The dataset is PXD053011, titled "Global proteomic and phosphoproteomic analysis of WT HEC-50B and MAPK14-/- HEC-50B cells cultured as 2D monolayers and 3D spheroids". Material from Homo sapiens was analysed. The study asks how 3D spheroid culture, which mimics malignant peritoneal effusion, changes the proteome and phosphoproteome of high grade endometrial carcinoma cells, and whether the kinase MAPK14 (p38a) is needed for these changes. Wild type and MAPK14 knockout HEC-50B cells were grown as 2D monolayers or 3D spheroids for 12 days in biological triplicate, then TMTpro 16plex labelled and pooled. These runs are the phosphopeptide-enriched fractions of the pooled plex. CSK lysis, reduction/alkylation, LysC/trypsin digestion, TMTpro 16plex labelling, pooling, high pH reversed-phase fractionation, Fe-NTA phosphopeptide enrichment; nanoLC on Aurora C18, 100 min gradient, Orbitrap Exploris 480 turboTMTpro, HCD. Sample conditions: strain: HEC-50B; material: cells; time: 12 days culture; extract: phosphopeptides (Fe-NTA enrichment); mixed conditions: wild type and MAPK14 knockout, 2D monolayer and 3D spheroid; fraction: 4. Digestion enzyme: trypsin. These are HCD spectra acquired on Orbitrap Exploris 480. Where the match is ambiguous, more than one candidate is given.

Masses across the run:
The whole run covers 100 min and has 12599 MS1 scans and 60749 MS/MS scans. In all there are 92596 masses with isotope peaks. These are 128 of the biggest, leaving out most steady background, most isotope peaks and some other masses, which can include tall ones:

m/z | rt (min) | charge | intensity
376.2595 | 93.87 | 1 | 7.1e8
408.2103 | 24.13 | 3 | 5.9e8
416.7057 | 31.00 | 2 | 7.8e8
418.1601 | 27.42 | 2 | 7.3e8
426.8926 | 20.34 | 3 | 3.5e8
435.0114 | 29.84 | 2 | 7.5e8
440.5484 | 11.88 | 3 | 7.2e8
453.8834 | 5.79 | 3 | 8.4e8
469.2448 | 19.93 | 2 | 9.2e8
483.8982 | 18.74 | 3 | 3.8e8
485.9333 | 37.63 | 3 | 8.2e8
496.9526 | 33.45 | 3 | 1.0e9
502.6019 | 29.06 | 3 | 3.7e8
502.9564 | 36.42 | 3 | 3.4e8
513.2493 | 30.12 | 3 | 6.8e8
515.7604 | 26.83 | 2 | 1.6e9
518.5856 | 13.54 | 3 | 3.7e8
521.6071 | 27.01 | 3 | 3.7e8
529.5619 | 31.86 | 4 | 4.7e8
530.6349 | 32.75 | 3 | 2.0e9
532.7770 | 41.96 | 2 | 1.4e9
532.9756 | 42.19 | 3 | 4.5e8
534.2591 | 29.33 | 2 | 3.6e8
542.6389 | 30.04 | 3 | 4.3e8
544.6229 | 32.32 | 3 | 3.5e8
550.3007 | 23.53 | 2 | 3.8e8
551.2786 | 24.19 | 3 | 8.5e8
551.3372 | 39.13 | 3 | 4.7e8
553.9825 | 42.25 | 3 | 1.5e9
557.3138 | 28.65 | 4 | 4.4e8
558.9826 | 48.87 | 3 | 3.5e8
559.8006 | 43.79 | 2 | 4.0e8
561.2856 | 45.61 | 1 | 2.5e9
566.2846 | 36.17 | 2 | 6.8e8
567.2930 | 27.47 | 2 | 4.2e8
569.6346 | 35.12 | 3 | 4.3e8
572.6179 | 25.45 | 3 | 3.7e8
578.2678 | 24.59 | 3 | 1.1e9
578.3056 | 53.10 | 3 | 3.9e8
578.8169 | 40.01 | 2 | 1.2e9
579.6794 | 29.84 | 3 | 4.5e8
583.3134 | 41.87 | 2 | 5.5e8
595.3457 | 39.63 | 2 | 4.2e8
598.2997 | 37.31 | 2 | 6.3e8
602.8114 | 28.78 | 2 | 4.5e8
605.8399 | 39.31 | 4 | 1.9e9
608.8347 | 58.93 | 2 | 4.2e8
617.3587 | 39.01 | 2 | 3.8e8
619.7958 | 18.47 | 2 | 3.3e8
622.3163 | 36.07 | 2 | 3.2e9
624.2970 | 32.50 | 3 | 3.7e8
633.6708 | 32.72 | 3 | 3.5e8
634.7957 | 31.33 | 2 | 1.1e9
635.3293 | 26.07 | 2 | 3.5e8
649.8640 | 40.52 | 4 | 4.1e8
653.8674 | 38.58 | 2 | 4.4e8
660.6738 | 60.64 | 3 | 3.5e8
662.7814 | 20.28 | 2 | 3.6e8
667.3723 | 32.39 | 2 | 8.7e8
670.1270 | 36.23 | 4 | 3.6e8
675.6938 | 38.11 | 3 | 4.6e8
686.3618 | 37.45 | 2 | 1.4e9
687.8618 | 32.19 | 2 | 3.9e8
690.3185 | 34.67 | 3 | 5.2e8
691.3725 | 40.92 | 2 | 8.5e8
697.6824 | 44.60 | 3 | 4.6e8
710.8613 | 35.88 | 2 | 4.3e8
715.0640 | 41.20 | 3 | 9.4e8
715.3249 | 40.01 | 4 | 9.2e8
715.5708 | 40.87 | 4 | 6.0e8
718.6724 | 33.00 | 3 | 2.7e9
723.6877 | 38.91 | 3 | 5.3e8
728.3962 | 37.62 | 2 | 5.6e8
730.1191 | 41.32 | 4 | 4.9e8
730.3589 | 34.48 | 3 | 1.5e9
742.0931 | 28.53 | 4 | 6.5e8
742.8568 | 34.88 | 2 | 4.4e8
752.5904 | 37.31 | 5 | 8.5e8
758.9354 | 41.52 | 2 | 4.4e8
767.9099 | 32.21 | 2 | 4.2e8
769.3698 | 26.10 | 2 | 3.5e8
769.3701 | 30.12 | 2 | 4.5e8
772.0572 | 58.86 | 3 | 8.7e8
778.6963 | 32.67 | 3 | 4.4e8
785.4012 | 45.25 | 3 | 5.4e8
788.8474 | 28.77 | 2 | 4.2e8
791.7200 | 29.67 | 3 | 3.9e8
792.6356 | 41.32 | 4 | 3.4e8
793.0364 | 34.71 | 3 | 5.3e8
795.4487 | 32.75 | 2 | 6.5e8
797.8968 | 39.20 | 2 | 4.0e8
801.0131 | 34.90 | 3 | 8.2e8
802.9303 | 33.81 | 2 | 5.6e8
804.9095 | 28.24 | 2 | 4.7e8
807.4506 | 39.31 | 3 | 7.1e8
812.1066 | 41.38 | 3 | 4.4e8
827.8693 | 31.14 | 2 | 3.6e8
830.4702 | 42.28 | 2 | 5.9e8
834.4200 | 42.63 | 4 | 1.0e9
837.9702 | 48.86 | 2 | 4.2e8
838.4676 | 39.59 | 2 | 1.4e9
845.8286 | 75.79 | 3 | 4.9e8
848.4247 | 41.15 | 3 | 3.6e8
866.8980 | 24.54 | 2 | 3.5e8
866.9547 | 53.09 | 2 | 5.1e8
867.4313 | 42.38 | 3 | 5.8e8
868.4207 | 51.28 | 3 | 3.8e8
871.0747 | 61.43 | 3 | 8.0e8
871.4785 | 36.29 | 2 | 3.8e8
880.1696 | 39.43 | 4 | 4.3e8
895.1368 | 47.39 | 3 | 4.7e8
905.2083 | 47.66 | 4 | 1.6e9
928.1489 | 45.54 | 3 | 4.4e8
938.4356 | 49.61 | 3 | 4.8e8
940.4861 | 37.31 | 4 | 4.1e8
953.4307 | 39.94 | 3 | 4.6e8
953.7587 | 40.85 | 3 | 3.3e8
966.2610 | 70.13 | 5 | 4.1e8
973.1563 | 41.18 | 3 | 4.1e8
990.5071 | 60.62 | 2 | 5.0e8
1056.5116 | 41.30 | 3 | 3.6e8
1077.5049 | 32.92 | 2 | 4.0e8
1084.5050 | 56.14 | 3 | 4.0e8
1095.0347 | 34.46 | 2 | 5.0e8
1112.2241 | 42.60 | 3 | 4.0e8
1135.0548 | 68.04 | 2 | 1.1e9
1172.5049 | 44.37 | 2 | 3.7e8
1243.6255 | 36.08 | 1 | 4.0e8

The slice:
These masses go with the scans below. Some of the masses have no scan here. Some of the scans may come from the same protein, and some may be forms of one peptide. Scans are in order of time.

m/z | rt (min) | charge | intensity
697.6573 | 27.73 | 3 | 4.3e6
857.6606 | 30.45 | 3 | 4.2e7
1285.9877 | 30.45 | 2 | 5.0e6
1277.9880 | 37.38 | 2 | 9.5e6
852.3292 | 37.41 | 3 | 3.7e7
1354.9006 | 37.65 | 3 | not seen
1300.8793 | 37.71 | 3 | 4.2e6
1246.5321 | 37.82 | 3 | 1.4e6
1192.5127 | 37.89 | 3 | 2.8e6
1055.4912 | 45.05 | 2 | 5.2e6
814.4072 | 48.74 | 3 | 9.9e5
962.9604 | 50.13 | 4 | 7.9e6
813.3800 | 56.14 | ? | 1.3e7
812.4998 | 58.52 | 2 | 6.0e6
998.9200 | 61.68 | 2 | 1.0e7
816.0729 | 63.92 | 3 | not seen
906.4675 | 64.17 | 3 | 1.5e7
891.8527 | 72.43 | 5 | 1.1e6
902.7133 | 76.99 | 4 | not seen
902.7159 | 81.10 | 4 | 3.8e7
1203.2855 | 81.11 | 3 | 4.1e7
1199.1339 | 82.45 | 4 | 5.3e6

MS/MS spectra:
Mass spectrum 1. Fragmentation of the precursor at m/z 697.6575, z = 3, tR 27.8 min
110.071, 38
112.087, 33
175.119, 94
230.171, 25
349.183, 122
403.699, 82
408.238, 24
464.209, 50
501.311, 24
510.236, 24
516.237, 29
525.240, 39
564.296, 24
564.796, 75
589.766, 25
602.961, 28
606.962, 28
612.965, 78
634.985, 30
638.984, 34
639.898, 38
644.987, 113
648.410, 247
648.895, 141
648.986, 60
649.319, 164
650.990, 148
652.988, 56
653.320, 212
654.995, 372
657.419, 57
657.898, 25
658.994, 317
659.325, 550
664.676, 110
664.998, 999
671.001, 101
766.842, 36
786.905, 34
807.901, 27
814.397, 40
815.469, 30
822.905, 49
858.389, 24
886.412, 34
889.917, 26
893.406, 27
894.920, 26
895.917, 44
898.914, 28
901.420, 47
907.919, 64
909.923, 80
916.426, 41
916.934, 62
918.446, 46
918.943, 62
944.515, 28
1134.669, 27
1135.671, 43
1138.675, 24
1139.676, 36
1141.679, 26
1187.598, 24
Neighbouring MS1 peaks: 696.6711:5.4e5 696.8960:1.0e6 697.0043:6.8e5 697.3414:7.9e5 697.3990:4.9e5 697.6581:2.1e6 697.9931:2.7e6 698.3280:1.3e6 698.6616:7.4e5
Best candidate: [TMTpro]-RGPAEES[Phospho]SSWRDSSR
Match probability: 40%
Alternatives: [TMTpro]-RGPAEESSS[Phospho]WRDSSR (confidence 35%); [TMTpro]-RGPAEESS[Phospho]SWRDSSR (confidence 25%)
From: Eukaryotic translation initiation factor 3 subunit A (EIF3A, Q14152)
Fragment assignments, assuming the first: imm. R-17 112.09, y1 175.12, y3 349.18, y6(2+) 403.70, b5(2+) 408.24, y4 464.21, b2-17 501.31, y9-98(2+) 525.24, y10-98(2+) 589.77, parent-98(3+) 665.00, y14-98(2+) 766.84, b5 815.47, b12-98(2+) 822.91, b6 944.52, b9-98 1187.60

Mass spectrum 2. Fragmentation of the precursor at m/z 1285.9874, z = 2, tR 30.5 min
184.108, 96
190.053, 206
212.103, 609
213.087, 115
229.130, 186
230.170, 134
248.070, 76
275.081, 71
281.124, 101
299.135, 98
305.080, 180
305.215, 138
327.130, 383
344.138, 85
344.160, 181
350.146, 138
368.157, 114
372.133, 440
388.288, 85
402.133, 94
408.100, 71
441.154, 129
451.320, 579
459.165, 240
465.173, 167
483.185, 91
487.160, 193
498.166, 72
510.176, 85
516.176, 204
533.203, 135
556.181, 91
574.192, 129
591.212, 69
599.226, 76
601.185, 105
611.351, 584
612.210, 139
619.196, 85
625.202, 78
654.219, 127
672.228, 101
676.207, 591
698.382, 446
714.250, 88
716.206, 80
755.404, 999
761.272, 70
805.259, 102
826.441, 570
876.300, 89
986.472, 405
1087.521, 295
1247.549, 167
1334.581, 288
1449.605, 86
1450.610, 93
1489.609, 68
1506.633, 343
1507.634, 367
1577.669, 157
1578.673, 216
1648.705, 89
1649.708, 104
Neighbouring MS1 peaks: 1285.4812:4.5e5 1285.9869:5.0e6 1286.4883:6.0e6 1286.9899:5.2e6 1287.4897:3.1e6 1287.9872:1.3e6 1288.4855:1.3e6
Best candidate: [Acetyl]-M[Oxidation]DPNC[Carbamidomethyl]SC[Carbamidomethyl]AAGDSC[Carbamidomethyl]TC[Carbamidomethyl]AGSC[Carbamidomethyl]K[TMTpro]
Match probability: 99%
From: Metallothionein-2 (MT2A, P02795)
Fragment assignments: internal PN-28 184.11, b1 190.05, internal PN 212.10, internal DP 213.09, internal C[Carbamidomethyl]S 248.07, internal NC[Carbamidomethyl] 275.08, b2 305.08, intact tag 305.22, internal DPN 327.13, internal PNC[Carbamidomethyl] 372.13, b3 402.13, internal C[Carbamidomethyl]SC[Carbamidomethyl] 408.10, y1 451.32, internal PNC[Carbamidomethyl]S 459.17, internal DPNC[Carbamidomethyl] 487.16, b4-18 498.17, b4 516.18, y2 611.35, b5-64 612.21, internal PNC[Carbamidomethyl]SC[Carbamidomethyl] 619.20, b5 676.21, y3 698.38, y4 755.40, y5 826.44, y6 986.47, y7 1087.52, y8 1247.55, y9 1334.58, y10 1449.61, y10 isotope 1450.61, y11-17 1489.61, y11 1506.63, y11 isotope 1507.63, y12 1577.67, y12 isotope 1578.67, y13 1648.71, y13 isotope 1649.71

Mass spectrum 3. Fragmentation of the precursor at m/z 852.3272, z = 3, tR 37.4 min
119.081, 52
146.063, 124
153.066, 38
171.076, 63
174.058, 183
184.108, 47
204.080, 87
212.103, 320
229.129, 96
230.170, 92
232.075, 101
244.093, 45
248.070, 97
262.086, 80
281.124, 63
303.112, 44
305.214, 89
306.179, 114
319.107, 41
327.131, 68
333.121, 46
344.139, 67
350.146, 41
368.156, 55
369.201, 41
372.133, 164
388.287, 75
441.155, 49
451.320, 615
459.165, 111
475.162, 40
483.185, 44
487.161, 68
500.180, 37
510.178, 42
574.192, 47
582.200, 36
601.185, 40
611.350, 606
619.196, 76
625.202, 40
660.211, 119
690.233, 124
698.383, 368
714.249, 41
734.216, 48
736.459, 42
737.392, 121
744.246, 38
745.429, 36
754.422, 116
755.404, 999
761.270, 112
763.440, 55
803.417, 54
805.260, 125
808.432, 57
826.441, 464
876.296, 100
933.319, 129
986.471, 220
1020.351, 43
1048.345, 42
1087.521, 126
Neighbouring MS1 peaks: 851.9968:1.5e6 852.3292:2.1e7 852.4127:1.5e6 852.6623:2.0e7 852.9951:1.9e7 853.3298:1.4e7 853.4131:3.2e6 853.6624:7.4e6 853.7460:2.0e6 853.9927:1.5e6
Relative to scan 2, this peptide measures about 16.00 Da lighter. Recurring here: that scan's y1, y2, y3, y4, y5, y6 and y7. Shifted by that mass: scan 2's b1 to 174.06, b4 to 500.18, b5 to 660.21.
Best candidate: [Acetyl]-MDPNC[Carbamidomethyl]SC[Carbamidomethyl]AAGDSC[Carbamidomethyl]TC[Carbamidomethyl]AGSC[Carbamidomethyl]K[TMTpro]
Match probability: 99%
From: Metallothionein-2 (MT2A, P02795)
Fragment assignments: a1 146.06, b1 174.06, internal PN-28 184.11, internal C[Carbamidomethyl]A-28 204.08, internal PN 212.10, internal C[Carbamidomethyl]A 232.08, internal AGD 244.09, internal C[Carbamidomethyl]S 248.07, internal C[Carbamidomethyl]T 262.09, internal C[Carbamidomethyl]AA 303.11, intact tag 305.21, y2(2+) 306.18, internal SC[Carbamidomethyl]A 319.11, internal DPN 327.13, internal TC[Carbamidomethyl]A 333.12, y4-18(2+) 369.20, internal PNC[Carbamidomethyl] 372.13, y1 451.32, internal PNC[Carbamidomethyl]S 459.17, internal DPNC[Carbamidomethyl] 487.16, b4 500.18, y2 611.35, internal PNC[Carbamidomethyl]SC[Carbamidomethyl] 619.20, b5 660.21, internal PNC[Carbamidomethyl]SC[Carbamidomethyl]A 690.23, y3 698.38, y4-18 737.39, y4 755.40, y5-18 808.43, y5 826.44, y6 986.47, y7 1087.52

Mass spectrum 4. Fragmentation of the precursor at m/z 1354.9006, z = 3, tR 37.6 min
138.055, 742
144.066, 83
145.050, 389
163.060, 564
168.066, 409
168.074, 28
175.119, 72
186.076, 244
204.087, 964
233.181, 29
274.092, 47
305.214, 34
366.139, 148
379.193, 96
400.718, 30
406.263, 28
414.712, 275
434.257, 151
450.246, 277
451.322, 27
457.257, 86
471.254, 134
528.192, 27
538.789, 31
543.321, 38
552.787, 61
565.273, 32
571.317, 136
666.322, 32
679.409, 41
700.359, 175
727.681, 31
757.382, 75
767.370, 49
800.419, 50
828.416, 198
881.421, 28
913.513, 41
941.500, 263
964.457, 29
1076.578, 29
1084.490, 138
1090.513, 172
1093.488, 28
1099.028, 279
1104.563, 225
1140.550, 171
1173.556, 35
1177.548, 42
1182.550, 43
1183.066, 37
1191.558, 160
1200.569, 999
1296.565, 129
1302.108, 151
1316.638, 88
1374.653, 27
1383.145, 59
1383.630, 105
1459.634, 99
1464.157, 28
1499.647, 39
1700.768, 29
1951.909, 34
Best candidate: [TMTpro]-EHEGAIYPDNTTDFQR plus an N-glycan near 1865 Da; its composition is open, taking the precursor as the M+1 isotope peak
Match probability: 90%
From: Ceruloplasmin (CP, P00450)
Fragment assignments: ox HexNAc fragment 138.06, ox HexNAc fragment 144.07, ox HexNAc-2H2O 168.07, y1 175.12, ox HexNAc-H2O 186.08, ox HexNAc 204.09, intact tag 305.21, ox HexHexNAc 366.14, b4(2+) 379.19, a1 406.26, b5(2+) 414.71, b1 434.26, y3 450.25, b6(2+) 471.25, ox Hex2HexNAc 528.19, a2 543.32, b7(2+) 552.79, y4 565.27, b2 571.32, y5 666.32, b3 700.36, b4 757.38, y6 767.37, a5 800.42, b5 828.42, y7 881.42, a6 913.51, b6 941.50, y9 1093.49, Y0(2+) 1099.03, b7 1104.56, Y1(2+) 1200.57, Y2(2+) 1302.11, b9 1316.64, Y3(2+) 1383.15, Y4(2+) 1464.16

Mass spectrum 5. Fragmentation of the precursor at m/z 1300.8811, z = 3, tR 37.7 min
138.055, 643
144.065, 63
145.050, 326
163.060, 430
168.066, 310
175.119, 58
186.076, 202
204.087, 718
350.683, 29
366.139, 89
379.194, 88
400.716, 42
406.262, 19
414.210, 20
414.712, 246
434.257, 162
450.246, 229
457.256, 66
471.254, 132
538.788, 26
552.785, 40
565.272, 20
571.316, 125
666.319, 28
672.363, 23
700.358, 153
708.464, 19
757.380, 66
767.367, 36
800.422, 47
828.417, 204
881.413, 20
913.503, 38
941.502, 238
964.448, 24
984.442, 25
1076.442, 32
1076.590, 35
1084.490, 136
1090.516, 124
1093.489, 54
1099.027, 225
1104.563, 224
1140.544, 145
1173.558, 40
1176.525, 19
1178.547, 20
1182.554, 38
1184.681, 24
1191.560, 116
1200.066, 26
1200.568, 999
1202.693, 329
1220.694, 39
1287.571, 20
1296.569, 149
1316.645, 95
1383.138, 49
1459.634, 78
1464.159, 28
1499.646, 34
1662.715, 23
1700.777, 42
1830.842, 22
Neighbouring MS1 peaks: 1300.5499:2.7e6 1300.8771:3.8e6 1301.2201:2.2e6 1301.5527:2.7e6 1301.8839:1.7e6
Best candidate: [TMTpro]-EHEGAIYPDN[Glycan:HexNAc2Hex8]TTDFQR as its M+1 isotope
Match probability: 90%
From: Ceruloplasmin (CP, P00450)
Fragment assignments: ox HexNAc fragment 138.06, ox HexNAc fragment 144.07, ox HexNAc-2H2O 168.07, y1 175.12, ox HexNAc-H2O 186.08, ox HexNAc 204.09, b3(2+) 350.68, ox HexHexNAc 366.14, b4(2+) 379.19, a1 406.26, b5(2+) 414.71, b1 434.26, y3 450.25, b6(2+) 471.25, b7(2+) 552.79, y4 565.27, b2 571.32, y5 666.32, a3 672.36, b3 700.36, b4 757.38, y6 767.37, a5 800.42, b5 828.42, y7 881.41, a6 913.50, b6 941.50, y9 1093.49, Y0(2+) 1099.03, b7 1104.56, Y1(2+) 1200.57, b9 1316.65, Y3(2+) 1383.14, Y4(2+) 1464.16

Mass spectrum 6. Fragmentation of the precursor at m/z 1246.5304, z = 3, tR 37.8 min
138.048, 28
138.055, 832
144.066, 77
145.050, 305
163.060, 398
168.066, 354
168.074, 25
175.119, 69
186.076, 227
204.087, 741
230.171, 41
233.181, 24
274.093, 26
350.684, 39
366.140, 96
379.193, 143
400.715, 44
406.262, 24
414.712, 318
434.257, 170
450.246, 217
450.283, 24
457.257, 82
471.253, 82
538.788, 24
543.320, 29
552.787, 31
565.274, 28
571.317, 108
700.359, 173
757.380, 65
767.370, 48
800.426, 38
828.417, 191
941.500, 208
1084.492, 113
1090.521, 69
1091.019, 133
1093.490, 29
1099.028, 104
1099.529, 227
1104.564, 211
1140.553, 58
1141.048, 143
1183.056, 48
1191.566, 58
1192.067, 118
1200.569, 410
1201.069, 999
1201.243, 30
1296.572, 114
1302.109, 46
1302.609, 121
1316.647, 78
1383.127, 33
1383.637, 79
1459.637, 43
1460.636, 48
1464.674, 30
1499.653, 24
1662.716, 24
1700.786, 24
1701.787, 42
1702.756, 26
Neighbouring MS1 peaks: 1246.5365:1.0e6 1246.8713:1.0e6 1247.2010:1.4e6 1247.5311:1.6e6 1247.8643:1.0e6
Best candidate: [TMTpro]-EHEGAIYPDN[Glycan:HexNAc2Hex7]TTDFQR
Match probability: 90%
From: Ceruloplasmin (CP, P00450)
Fragment assignments: ox HexNAc fragment 138.06, ox HexNAc fragment 144.07, ox HexNAc-2H2O 168.07, y1 175.12, ox HexNAc-H2O 186.08, ox HexNAc 204.09, b3(2+) 350.68, ox HexHexNAc 366.14, b4(2+) 379.19, a1 406.26, b5(2+) 414.71, b1 434.26, y3 450.25, b6(2+) 471.25, a2 543.32, b7(2+) 552.79, y4 565.27, b2 571.32, b3 700.36, b4 757.38, y6 767.37, a5 800.43, b5 828.42, b6 941.50, y9 1093.49, Y0(2+) 1099.03, Y0(2+) isotope 1099.53, b7 1104.56, Y1(2+) 1200.57, Y1(2+) isotope 1201.07, Y2(2+) 1302.11, Y2(2+) isotope 1302.61, b9 1316.65, Y3(2+) 1383.13, Y3(2+) isotope 1383.64

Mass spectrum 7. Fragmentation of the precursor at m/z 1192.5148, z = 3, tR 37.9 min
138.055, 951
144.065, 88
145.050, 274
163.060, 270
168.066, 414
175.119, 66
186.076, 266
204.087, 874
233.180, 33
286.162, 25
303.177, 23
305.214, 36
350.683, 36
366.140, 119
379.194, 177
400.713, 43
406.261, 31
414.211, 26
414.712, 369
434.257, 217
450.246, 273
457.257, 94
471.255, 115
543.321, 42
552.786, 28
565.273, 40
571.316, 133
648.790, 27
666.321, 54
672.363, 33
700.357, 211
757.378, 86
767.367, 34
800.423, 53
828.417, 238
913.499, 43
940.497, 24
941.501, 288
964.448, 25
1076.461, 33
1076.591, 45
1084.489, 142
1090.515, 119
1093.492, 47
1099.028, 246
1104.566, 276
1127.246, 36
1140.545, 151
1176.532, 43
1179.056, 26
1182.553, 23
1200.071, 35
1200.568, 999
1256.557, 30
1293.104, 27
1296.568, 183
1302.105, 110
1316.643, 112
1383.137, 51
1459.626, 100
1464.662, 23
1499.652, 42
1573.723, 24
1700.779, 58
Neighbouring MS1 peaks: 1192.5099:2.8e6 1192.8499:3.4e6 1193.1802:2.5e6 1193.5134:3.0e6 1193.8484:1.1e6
Best candidate: [TMTpro]-EHEGAIYPDN[Glycan:HexNAc2Hex6]TTDFQR
Match probability: 90%
From: Ceruloplasmin (CP, P00450)
Fragment assignments: ox HexNAc fragment 138.06, ox HexNAc fragment 144.07, ox HexNAc-2H2O 168.07, y1 175.12, ox HexNAc-H2O 186.08, ox HexNAc 204.09, b2(2+) 286.16, y2 303.18, intact tag 305.21, b3(2+) 350.68, ox HexHexNAc 366.14, b4(2+) 379.19, a1 406.26, b5(2+) 414.71, b1 434.26, y3 450.25, b6(2+) 471.26, a2 543.32, b7(2+) 552.79, y4 565.27, b2 571.32, y5 666.32, a3 672.36, b3 700.36, b4 757.38, y6 767.37, a5 800.42, b5 828.42, b6 941.50, y9-17 1076.46, y9 1093.49, Y0(2+) 1099.03, b7 1104.57, Y1(2+) 1200.57, y10 1256.56, Y2(2+) 1302.11, b9 1316.64, Y3(2+) 1383.14

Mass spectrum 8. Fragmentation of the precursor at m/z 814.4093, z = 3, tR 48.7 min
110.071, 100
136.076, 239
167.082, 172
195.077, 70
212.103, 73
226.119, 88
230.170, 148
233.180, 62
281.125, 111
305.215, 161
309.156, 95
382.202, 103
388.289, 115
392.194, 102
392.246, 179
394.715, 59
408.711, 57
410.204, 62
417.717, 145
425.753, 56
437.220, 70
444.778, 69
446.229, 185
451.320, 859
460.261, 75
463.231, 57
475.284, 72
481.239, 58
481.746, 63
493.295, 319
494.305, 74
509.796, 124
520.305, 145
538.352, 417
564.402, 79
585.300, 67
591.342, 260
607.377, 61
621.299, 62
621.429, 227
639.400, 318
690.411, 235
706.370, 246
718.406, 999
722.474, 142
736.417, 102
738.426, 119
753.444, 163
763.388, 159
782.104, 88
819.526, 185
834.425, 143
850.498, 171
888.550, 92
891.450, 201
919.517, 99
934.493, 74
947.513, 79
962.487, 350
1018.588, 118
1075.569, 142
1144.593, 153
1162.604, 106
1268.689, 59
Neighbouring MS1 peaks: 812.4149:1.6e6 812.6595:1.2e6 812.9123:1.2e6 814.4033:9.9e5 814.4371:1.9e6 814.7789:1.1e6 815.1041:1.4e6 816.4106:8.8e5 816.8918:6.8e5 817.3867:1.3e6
Best candidate: [TMTpro]-SQAN[Deamidated]GAGALS[Phospho]YVSPNTSK[TMTpro]
Match probability: 90%
From: Poly(A)-specific ribonuclease PARN (PARN, O95453)
Fragment assignments: imm. Y 136.08, internal PN 212.10, intact tag 305.22, b1 392.25, y5(2+) 425.75, y1 451.32, y6-18(2+) 460.26, y7-18(2+) 509.80, b2 520.31, y2 538.35, b3 591.34, y3 639.40, b4 706.37, y4-17 736.42, y4 753.44, b5 763.39, b6 834.43, y5 850.50, b7 891.45, y6-18 919.52, a8 934.49, b8 962.49, y7-18 1018.59, b9 1075.57, b10-98 1144.59, y9-98 1268.69

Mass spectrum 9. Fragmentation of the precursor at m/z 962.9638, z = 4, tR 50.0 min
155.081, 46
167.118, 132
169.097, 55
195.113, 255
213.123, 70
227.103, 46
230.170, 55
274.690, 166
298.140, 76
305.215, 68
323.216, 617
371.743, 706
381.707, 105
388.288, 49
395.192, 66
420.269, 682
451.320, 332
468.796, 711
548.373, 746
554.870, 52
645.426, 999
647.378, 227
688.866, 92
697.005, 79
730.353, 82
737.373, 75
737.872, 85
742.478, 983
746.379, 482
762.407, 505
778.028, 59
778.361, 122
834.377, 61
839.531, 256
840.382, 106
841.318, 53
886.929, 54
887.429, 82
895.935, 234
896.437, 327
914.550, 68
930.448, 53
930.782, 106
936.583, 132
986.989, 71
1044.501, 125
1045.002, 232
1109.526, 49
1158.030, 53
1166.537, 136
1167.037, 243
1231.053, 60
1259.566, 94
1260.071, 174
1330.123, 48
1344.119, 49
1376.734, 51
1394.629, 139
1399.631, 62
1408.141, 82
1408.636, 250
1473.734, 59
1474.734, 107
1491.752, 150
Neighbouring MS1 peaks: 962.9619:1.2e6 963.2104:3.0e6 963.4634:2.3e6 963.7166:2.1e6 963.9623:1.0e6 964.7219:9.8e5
Best candidate: [TMTpro]-RADDFPVRDDPS[Phospho]DVTDEDEGPAEPPPPPK[TMTpro]
Match probability: 55%
Alternatives: [TMTpro]-RADDFPVRDDPSDVT[Phospho]DEDEGPAEPPPPPK[TMTpro] (confidence 40%)
From: Rab-like protein 6 (RABL6, Q3YEC7)
Fragment assignments, assuming the first: internal GP 155.08, internal PP-28 167.12, internal PA 169.10, internal PP 195.11, internal EP 227.10, y2(2+) 274.69, internal PAE 298.14, intact tag 305.22, y3(2+) 323.22, y4(2+) 371.74, b4(2+) 381.71, internal PAEP 395.19, y5(2+) 420.27, y1 451.32, y6(2+) 468.80, y2 548.37, y3 645.43, b3 647.38, b9(2+) 688.87, b10-18(2+) 737.37, b10-17(2+) 737.87, y4 742.48, b10(2+) 746.38, b4 762.41, y5 839.53, b13-98(2+) 886.93, b13-98(2+) isotope 887.43, y6 936.58, b15-98(2+) 986.99, b16-98(2+) 1044.50, b16-98(2+) isotope 1045.00, b18-98(2+) 1166.54, b18-98(2+) isotope 1167.04, b19-98(2+) 1231.05, b20-98(2+) 1259.57, b20-98(2+) isotope 1260.07, b9 1376.73, b23-98(2+) 1408.14, b23-98(2+) isotope 1408.64, b10-18 1473.73, b10-17 1474.73, b10 1491.75

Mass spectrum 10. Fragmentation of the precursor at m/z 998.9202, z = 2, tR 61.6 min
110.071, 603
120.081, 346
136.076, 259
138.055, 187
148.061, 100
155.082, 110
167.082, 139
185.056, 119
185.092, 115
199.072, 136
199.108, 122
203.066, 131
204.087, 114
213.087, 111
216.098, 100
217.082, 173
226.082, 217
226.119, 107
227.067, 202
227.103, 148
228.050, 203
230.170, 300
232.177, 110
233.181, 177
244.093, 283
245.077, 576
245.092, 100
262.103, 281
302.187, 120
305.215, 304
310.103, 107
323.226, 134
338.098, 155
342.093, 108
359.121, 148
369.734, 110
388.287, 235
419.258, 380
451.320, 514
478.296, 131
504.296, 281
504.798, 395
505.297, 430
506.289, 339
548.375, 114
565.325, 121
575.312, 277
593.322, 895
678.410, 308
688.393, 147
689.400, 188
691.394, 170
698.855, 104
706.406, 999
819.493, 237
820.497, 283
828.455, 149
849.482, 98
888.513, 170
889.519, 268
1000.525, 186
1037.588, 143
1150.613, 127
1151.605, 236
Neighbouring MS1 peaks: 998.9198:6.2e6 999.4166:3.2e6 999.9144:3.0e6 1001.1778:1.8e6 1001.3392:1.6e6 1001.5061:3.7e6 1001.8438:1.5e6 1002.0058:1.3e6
Best candidate: [TMTpro]-NSSLLS[Phospho]FDNEDENE
Match probability: 99%
From: Uncharacterized protein KIAA1143 (KIAA1143, Q96AT1)
Fragment assignments: imm. F 120.08, y1 148.06, y2-18 244.09, y2-17 245.08, y2 262.10, intact tag 305.22, internal DNE 359.12, b1 419.26, a2 478.30, b2 506.29, a3 565.33, b3-18 575.31, b3 593.32, a4 678.41, b4-18 688.39, b4 706.41, b5 819.49, b6-98 888.51, b8-98 1150.61

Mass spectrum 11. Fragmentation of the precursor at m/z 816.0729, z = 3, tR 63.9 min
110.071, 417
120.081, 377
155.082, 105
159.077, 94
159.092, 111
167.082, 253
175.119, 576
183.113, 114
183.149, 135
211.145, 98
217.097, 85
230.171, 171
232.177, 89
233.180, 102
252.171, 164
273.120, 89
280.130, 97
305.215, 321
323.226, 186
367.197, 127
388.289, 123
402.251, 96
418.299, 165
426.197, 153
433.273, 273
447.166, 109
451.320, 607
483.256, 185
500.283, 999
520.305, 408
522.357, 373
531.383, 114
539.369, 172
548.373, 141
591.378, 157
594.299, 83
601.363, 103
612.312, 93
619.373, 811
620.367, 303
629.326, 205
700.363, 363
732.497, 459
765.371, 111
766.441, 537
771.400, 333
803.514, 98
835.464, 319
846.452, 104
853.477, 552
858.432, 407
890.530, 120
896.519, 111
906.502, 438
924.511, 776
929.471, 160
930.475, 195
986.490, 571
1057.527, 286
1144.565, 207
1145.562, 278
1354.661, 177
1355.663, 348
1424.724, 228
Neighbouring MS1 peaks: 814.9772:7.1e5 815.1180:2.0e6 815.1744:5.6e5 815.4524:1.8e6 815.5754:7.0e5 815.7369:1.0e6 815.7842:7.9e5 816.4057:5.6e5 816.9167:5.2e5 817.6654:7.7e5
Best candidate: [TMTpro]-QSVFSAPS[Phospho]LSAGASAAEPLDR as its M+1 isotope
Match probability: 85%
Alternatives: [TMTpro]-QSVFSAPSLS[Phospho]AGASAAEPLDR as its M+1 isotope (confidence 10%)
From: Inositol 1,4,5-trisphosphate-gated calcium channel ITPR3 (ITPR3, Q14573)
Fragment assignments, assuming the first: imm. F 120.08, internal SA 159.08, y1 175.12, internal PL-28 183.15, internal PL 211.15, y2-17 273.12, intact tag 305.22, b1 433.27, y4-17 483.26, y4 500.28, b2 520.31, a3 591.38, b3-18 601.36, b3 619.37, y5 629.33, y6 700.36, b4 766.44, y7 771.40, b5-18 835.46, b5 853.48, y8 858.43, a6 896.52, b6-18 906.50, b6 924.51, y9 929.47, y9 isotope 930.48, y10 986.49, y11 1057.53, y12 1144.57, y12 isotope 1145.56

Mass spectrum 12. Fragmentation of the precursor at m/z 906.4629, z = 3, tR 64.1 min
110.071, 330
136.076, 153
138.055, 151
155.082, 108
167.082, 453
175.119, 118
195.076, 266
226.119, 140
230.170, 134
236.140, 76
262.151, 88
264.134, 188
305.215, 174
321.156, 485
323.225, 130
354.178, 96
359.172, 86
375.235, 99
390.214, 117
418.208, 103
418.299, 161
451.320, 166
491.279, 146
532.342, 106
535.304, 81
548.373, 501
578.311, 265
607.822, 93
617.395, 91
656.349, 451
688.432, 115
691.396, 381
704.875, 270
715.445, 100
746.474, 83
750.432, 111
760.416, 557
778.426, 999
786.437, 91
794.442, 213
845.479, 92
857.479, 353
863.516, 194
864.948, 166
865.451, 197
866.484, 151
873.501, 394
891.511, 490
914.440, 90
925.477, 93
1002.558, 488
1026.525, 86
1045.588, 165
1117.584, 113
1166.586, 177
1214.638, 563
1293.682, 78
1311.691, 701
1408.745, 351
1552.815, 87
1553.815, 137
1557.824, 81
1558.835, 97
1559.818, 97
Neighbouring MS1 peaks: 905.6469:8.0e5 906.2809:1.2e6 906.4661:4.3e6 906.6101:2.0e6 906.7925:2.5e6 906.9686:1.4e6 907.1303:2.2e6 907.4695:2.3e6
Best candidate: [TMTpro]-GESLSLPGPS[Phospho]PPPDGTEQVIISR
Match probability: 99%
From: Protein Niban 1 (NIBAN1, Q9BZQ8)
Fragment assignments: internal PG 155.08, y1 175.12, y2 262.15, intact tag 305.22, y3 375.24, b2 491.28, b3 578.31, y11(2+) 607.82, y12(2+) 656.35, b4 691.40, y13(2+) 704.88, y6 715.45, a5 750.43, b5-18 760.42, b5 778.43, a6 863.52, y17-98(2+) 864.95, y17-98(2+) isotope 865.45, b6-18 873.50, b6 891.51, y9 1002.56, b8 1045.59, y10 1117.58, y11 1214.64, y12-18 1293.68, y12 1311.69, y13 1408.75

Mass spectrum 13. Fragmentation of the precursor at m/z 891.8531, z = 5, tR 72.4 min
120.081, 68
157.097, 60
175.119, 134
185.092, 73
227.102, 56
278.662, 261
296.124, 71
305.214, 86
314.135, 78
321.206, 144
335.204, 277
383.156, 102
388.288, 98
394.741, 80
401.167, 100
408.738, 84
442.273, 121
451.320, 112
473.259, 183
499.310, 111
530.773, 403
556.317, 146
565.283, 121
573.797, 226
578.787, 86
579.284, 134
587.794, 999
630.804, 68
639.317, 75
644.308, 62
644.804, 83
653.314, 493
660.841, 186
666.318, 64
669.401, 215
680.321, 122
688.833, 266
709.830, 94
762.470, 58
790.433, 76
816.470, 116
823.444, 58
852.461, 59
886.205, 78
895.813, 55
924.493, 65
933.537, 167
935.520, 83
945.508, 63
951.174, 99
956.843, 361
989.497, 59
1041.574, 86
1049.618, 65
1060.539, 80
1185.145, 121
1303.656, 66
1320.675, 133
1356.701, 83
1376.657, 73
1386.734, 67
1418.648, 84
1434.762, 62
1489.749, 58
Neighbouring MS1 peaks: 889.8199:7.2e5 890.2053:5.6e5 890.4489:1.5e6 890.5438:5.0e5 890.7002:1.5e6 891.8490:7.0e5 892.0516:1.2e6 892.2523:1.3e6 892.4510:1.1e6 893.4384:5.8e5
Best candidate: [TMTpro]-HNLFEDNMALPSESVSSLTDLK[TMTpro]PPTGSNQAS[Phospho]PARR
Match probability: 75%
Alternatives: [TMTpro]-HNLFEDNMALPSESVSSLTDLK[TMTpro]PPTGS[Phospho]NQASPARR (confidence 15%); [TMTpro]-HNLFEDNMALPSESVSSLTDLK[TMTpro]PPT[Phospho]GSNQASPARR (confidence 5%)
From: Protein Niban 1 (NIBAN1, Q9BZQ8)
Fragment assignments, assuming the first: imm. F 120.08, internal PS-28 157.10, y1 175.12, internal PS 185.09, b2(2+) 278.66, internal PSE-18 296.12, intact tag 305.21, internal PSE 314.14, b3(2+) 335.20, internal PSES 401.17, b4(2+) 408.74, b1 442.27, b5(2+) 473.26, y4 499.31, b6(2+) 530.77, b2 556.32, b7-18(2+) 578.79, b7-17(2+) 579.28, b7(2+) 587.79, b8-18(2+) 644.31, b8-17(2+) 644.80, b8(2+) 653.31, y13-98(2+) 660.84, b3 669.40, b9-17(2+) 680.32, b9(2+) 688.83, y13(2+) 709.83, internal TDLK[TMTpro] 762.47, b4 816.47, y15-98(2+) 933.54, b5 945.51, y25(3+) 989.50, y17-98(2+) 1041.57, b6 1060.54, y20-98(2+) 1185.15, y13-98 1320.68, b9 1376.66, y13 1418.65, y25-98(2+) 1434.76, b10 1489.75

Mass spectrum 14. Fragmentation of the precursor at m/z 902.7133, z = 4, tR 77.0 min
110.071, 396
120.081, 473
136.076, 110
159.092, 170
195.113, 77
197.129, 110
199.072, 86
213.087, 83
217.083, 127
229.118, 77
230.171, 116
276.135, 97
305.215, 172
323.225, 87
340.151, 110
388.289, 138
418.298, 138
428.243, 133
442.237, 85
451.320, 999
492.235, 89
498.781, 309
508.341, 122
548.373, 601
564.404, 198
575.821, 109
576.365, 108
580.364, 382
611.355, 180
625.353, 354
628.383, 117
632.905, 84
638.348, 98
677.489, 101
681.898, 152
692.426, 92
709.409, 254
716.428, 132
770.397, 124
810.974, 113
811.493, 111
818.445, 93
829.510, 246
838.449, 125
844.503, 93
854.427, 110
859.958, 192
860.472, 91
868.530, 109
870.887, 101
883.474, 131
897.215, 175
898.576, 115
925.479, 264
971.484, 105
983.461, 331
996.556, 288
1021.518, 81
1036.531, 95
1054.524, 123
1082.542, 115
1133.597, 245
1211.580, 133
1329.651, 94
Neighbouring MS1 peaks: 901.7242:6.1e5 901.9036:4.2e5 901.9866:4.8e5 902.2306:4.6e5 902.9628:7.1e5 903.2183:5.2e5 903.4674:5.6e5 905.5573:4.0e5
Best candidate: [TMTpro]-RAS[Phospho]AILPGVLGSETLSNEVFQESEEEK[TMTpro]
Match probability: 99%
From: Protein Niban 1 (NIBAN1, Q9BZQ8)
Fragment assignments: imm. F 120.08, internal SE-18 199.07, internal SE 217.08, internal EV 229.12, internal FQ 276.14, intact tag 305.22, b5(2+) 442.24, y1 451.32, b6(2+) 498.78, b8(2+) 575.82, b9-98(2+) 576.37, y2 580.36, b9(2+) 625.35, b10-98(2+) 632.91, b10(2+) 681.90, y3 709.41, b4 770.40, b13(2+) 818.45, y4 838.45, b14-18(2+) 859.96, b5 883.47, b6-98 898.58, y5 925.48, b6 996.56, y6 1054.52, b8-17 1133.60, y8 1329.65

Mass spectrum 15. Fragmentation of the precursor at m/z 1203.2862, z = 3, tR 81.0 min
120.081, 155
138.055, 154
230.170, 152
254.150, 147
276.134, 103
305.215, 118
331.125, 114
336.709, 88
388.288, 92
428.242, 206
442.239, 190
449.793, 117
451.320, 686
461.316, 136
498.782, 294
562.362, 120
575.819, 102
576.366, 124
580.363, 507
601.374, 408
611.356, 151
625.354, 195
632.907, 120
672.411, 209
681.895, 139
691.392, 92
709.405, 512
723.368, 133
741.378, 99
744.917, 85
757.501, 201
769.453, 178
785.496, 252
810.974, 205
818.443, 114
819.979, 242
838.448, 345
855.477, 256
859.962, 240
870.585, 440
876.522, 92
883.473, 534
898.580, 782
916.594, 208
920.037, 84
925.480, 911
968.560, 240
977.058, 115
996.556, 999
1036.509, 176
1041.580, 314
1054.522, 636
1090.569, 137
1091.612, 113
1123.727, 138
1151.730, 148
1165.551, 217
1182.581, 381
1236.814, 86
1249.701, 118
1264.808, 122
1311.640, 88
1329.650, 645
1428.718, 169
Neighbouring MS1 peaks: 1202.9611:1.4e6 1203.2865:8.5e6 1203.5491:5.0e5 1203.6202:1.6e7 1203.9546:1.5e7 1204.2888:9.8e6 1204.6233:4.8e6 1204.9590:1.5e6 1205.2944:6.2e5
Same neutral mass as scan 14, at another charge, but 4 min later. Shared peaks include scan 14's b13(2+), y1, y2, y3, y4, y5, y6 and y8.
Best candidate: [TMTpro]-RAS[Phospho]AILPGVLGSETLSNEVFQESEEEK[TMTpro]
Match probability: 99%
From: Protein Niban 1 (NIBAN1, Q9BZQ8)
Fragment assignments: imm. F 120.08, internal PGV 254.15, internal FQ 276.13, intact tag 305.22, internal SNE 331.13, b4-98(2+) 336.71, b5(2+) 442.24, b6-98(2+) 449.79, y1 451.32, b1 461.32, b6(2+) 498.78, b8(2+) 575.82, b9-98(2+) 576.37, y2 580.36, b3-98 601.37, b9(2+) 625.35, b10-98(2+) 632.91, b4-98 672.41, b10(2+) 681.90, y3-18 691.39, y3 709.41, b12-18(2+) 744.92, b13-98(2+) 769.45, b5-98 785.50, b13(2+) 818.44, b14-98(2+) 819.98, y4 838.45, a5 855.48, b14-18(2+) 859.96, b15-98(2+) 876.52, b5 883.47, b6-98 898.58, b16-98(2+) 920.04, y5 925.48, a6 968.56, b17-98(2+) 977.06, b6 996.56, y6-18 1036.51, b18-98(2+) 1041.58, y6 1054.52, b18(2+) 1090.57, b9-98 1151.73, y7-17 1165.55, y7 1182.58, b9 1249.70, b10-98 1264.81, y8-18 1311.64, y8 1329.65, y9 1428.72

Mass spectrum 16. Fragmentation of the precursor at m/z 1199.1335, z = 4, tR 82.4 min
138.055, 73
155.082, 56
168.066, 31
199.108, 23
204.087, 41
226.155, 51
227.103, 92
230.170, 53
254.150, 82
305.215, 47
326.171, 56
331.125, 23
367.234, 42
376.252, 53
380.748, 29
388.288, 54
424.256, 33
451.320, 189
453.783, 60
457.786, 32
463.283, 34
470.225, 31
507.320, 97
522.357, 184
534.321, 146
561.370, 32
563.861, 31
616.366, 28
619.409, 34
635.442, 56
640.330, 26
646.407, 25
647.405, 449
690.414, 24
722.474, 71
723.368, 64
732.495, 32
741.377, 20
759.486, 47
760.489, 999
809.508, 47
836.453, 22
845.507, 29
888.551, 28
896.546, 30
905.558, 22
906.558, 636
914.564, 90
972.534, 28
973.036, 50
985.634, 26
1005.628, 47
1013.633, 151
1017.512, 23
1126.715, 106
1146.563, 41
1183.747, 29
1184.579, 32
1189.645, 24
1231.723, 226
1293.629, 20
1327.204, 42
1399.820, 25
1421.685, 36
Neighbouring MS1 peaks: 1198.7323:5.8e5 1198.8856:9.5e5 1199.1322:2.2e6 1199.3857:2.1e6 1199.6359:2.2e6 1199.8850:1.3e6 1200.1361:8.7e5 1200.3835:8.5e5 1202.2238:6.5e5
Best candidate: [TMTpro]-ASAILPGVLGSETLSNEVFQES[Phospho]EEEK[TMTpro]QPEVPSSLAK[TMTpro] as its M+1 isotope
Match probability: 65%
Alternatives: [TMTpro]-ASAILPGVLGSETLS[Phospho]NEVFQESEEEK[TMTpro]QPEVPSSLAK[TMTpro] as its M+1 isotope (confidence 15%); [TMTpro]-ASAILPGVLGSET[Phospho]LSNEVFQESEEEK[TMTpro]QPEVPSSLAK[TMTpro] as its M+1 isotope (confidence 10%)
From: Protein Niban 1 (NIBAN1, Q9BZQ8)
Fragment assignments, assuming the first: internal PG 155.08, internal PE-28 199.11, internal PE 227.10, internal PGV 254.15, intact tag 305.22, internal PEV 326.17, internal SNE 331.13, internal LPGV 367.23, b1 376.25, internal PGVLG 424.26, y1 451.32, y6(2+) 453.78, b2 463.28, y2 522.36, b3 534.32, internal K[TMTpro]Q 561.37, y9(2+) 616.37, a4 619.41, y3 635.44, b4 647.41, internal EK[TMTpro]Q 690.41, y4 722.47, a5 732.50, b5 760.49, y5 809.51, y6-18 888.55, y11(2+) 896.55, y6 906.56, b7 914.56, a8 985.63, y7 1005.63, b8 1013.63, b9 1126.72, b10 1183.75, y9 1231.72, b12 1399.82

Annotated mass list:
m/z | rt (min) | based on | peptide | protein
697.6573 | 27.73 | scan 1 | [TMTpro]-RGPAEES[Phospho]SSWRDSSR (site uncertain) | EIF3A
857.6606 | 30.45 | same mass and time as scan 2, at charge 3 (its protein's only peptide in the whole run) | [Acetyl]-M[Oxidation]DPNC[Carbamidomethyl]SC[Carbamidomethyl]AAGDSC[Carbamidomethyl]TC[Carbamidomethyl]AGSC[Carbamidomethyl]K[TMTpro] | MT2A (rests on one peptide)
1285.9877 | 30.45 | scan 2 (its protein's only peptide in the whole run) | [Acetyl]-M[Oxidation]DPNC[Carbamidomethyl]SC[Carbamidomethyl]AAGDSC[Carbamidomethyl]TC[Carbamidomethyl]AGSC[Carbamidomethyl]K[TMTpro] | MT2A (rests on one peptide)
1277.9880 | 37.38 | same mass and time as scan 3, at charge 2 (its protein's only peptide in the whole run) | [Acetyl]-MDPNC[Carbamidomethyl]SC[Carbamidomethyl]AAGDSC[Carbamidomethyl]TC[Carbamidomethyl]AGSC[Carbamidomethyl]K[TMTpro] | MT2A (rests on one peptide)
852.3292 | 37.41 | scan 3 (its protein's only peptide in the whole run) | [Acetyl]-MDPNC[Carbamidomethyl]SC[Carbamidomethyl]AAGDSC[Carbamidomethyl]TC[Carbamidomethyl]AGSC[Carbamidomethyl]K[TMTpro] | MT2A (rests on one peptide)
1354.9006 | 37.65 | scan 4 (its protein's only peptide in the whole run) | [TMTpro]-EHEGAIYPDNTTDFQR plus an N-glycan near 1865 Da; its composition is open, taking the precursor as the M+1 isotope peak | CP (rests on one peptide)
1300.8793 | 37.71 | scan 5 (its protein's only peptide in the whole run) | [TMTpro]-EHEGAIYPDN[Glycan:HexNAc2Hex8]TTDFQR as its M+1 isotope | CP (rests on one peptide)
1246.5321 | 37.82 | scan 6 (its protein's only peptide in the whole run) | [TMTpro]-EHEGAIYPDN[Glycan:HexNAc2Hex7]TTDFQR | CP (rests on one peptide)
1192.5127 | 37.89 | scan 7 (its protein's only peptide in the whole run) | [TMTpro]-EHEGAIYPDN[Glycan:HexNAc2Hex6]TTDFQR | CP (rests on one peptide)
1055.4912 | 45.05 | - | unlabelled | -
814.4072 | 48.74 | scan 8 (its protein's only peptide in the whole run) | [TMTpro]-SQAN[Deamidated]GAGALS[Phospho]YVSPNTSK[TMTpro] | PARN (rests on one peptide)
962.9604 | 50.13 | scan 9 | [TMTpro]-RADDFPVRDDPS[Phospho]DVTDEDEGPAEPPPPPK[TMTpro] (site uncertain) | RABL6
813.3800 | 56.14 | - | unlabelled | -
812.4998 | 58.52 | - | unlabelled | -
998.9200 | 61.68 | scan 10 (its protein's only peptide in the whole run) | [TMTpro]-NSSLLS[Phospho]FDNEDENE | KIAA1143 (rests on one peptide)
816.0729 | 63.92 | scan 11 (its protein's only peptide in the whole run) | [TMTpro]-QSVFSAPS[Phospho]LSAGASAAEPLDR as its M+1 isotope (site uncertain) | ITPR3 (rests on one peptide)
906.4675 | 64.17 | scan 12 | [TMTpro]-GESLSLPGPS[Phospho]PPPDGTEQVIISR | NIBAN1
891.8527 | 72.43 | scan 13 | [TMTpro]-HNLFEDNMALPSESVSSLTDLK[TMTpro]PPTGSNQAS[Phospho]PARR (site uncertain) | NIBAN1
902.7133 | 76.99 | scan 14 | [TMTpro]-RAS[Phospho]AILPGVLGSETLSNEVFQESEEEK[TMTpro] | NIBAN1
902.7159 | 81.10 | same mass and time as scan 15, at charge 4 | [TMTpro]-RAS[Phospho]AILPGVLGSETLSNEVFQESEEEK[TMTpro] | NIBAN1
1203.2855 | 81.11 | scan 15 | [TMTpro]-RAS[Phospho]AILPGVLGSETLSNEVFQESEEEK[TMTpro] | NIBAN1
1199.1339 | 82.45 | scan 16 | [TMTpro]-ASAILPGVLGSETLSNEVFQES[Phospho]EEEK[TMTpro]QPEVPSSLAK[TMTpro] as its M+1 isotope (site uncertain) | NIBAN1

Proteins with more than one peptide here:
- Scans 12, 13, 14, 15 and 16: 4 peptides of Protein Niban 1 (NIBAN1, Q9BZQ8). These scans cover residues 566-659 of its 928 residues.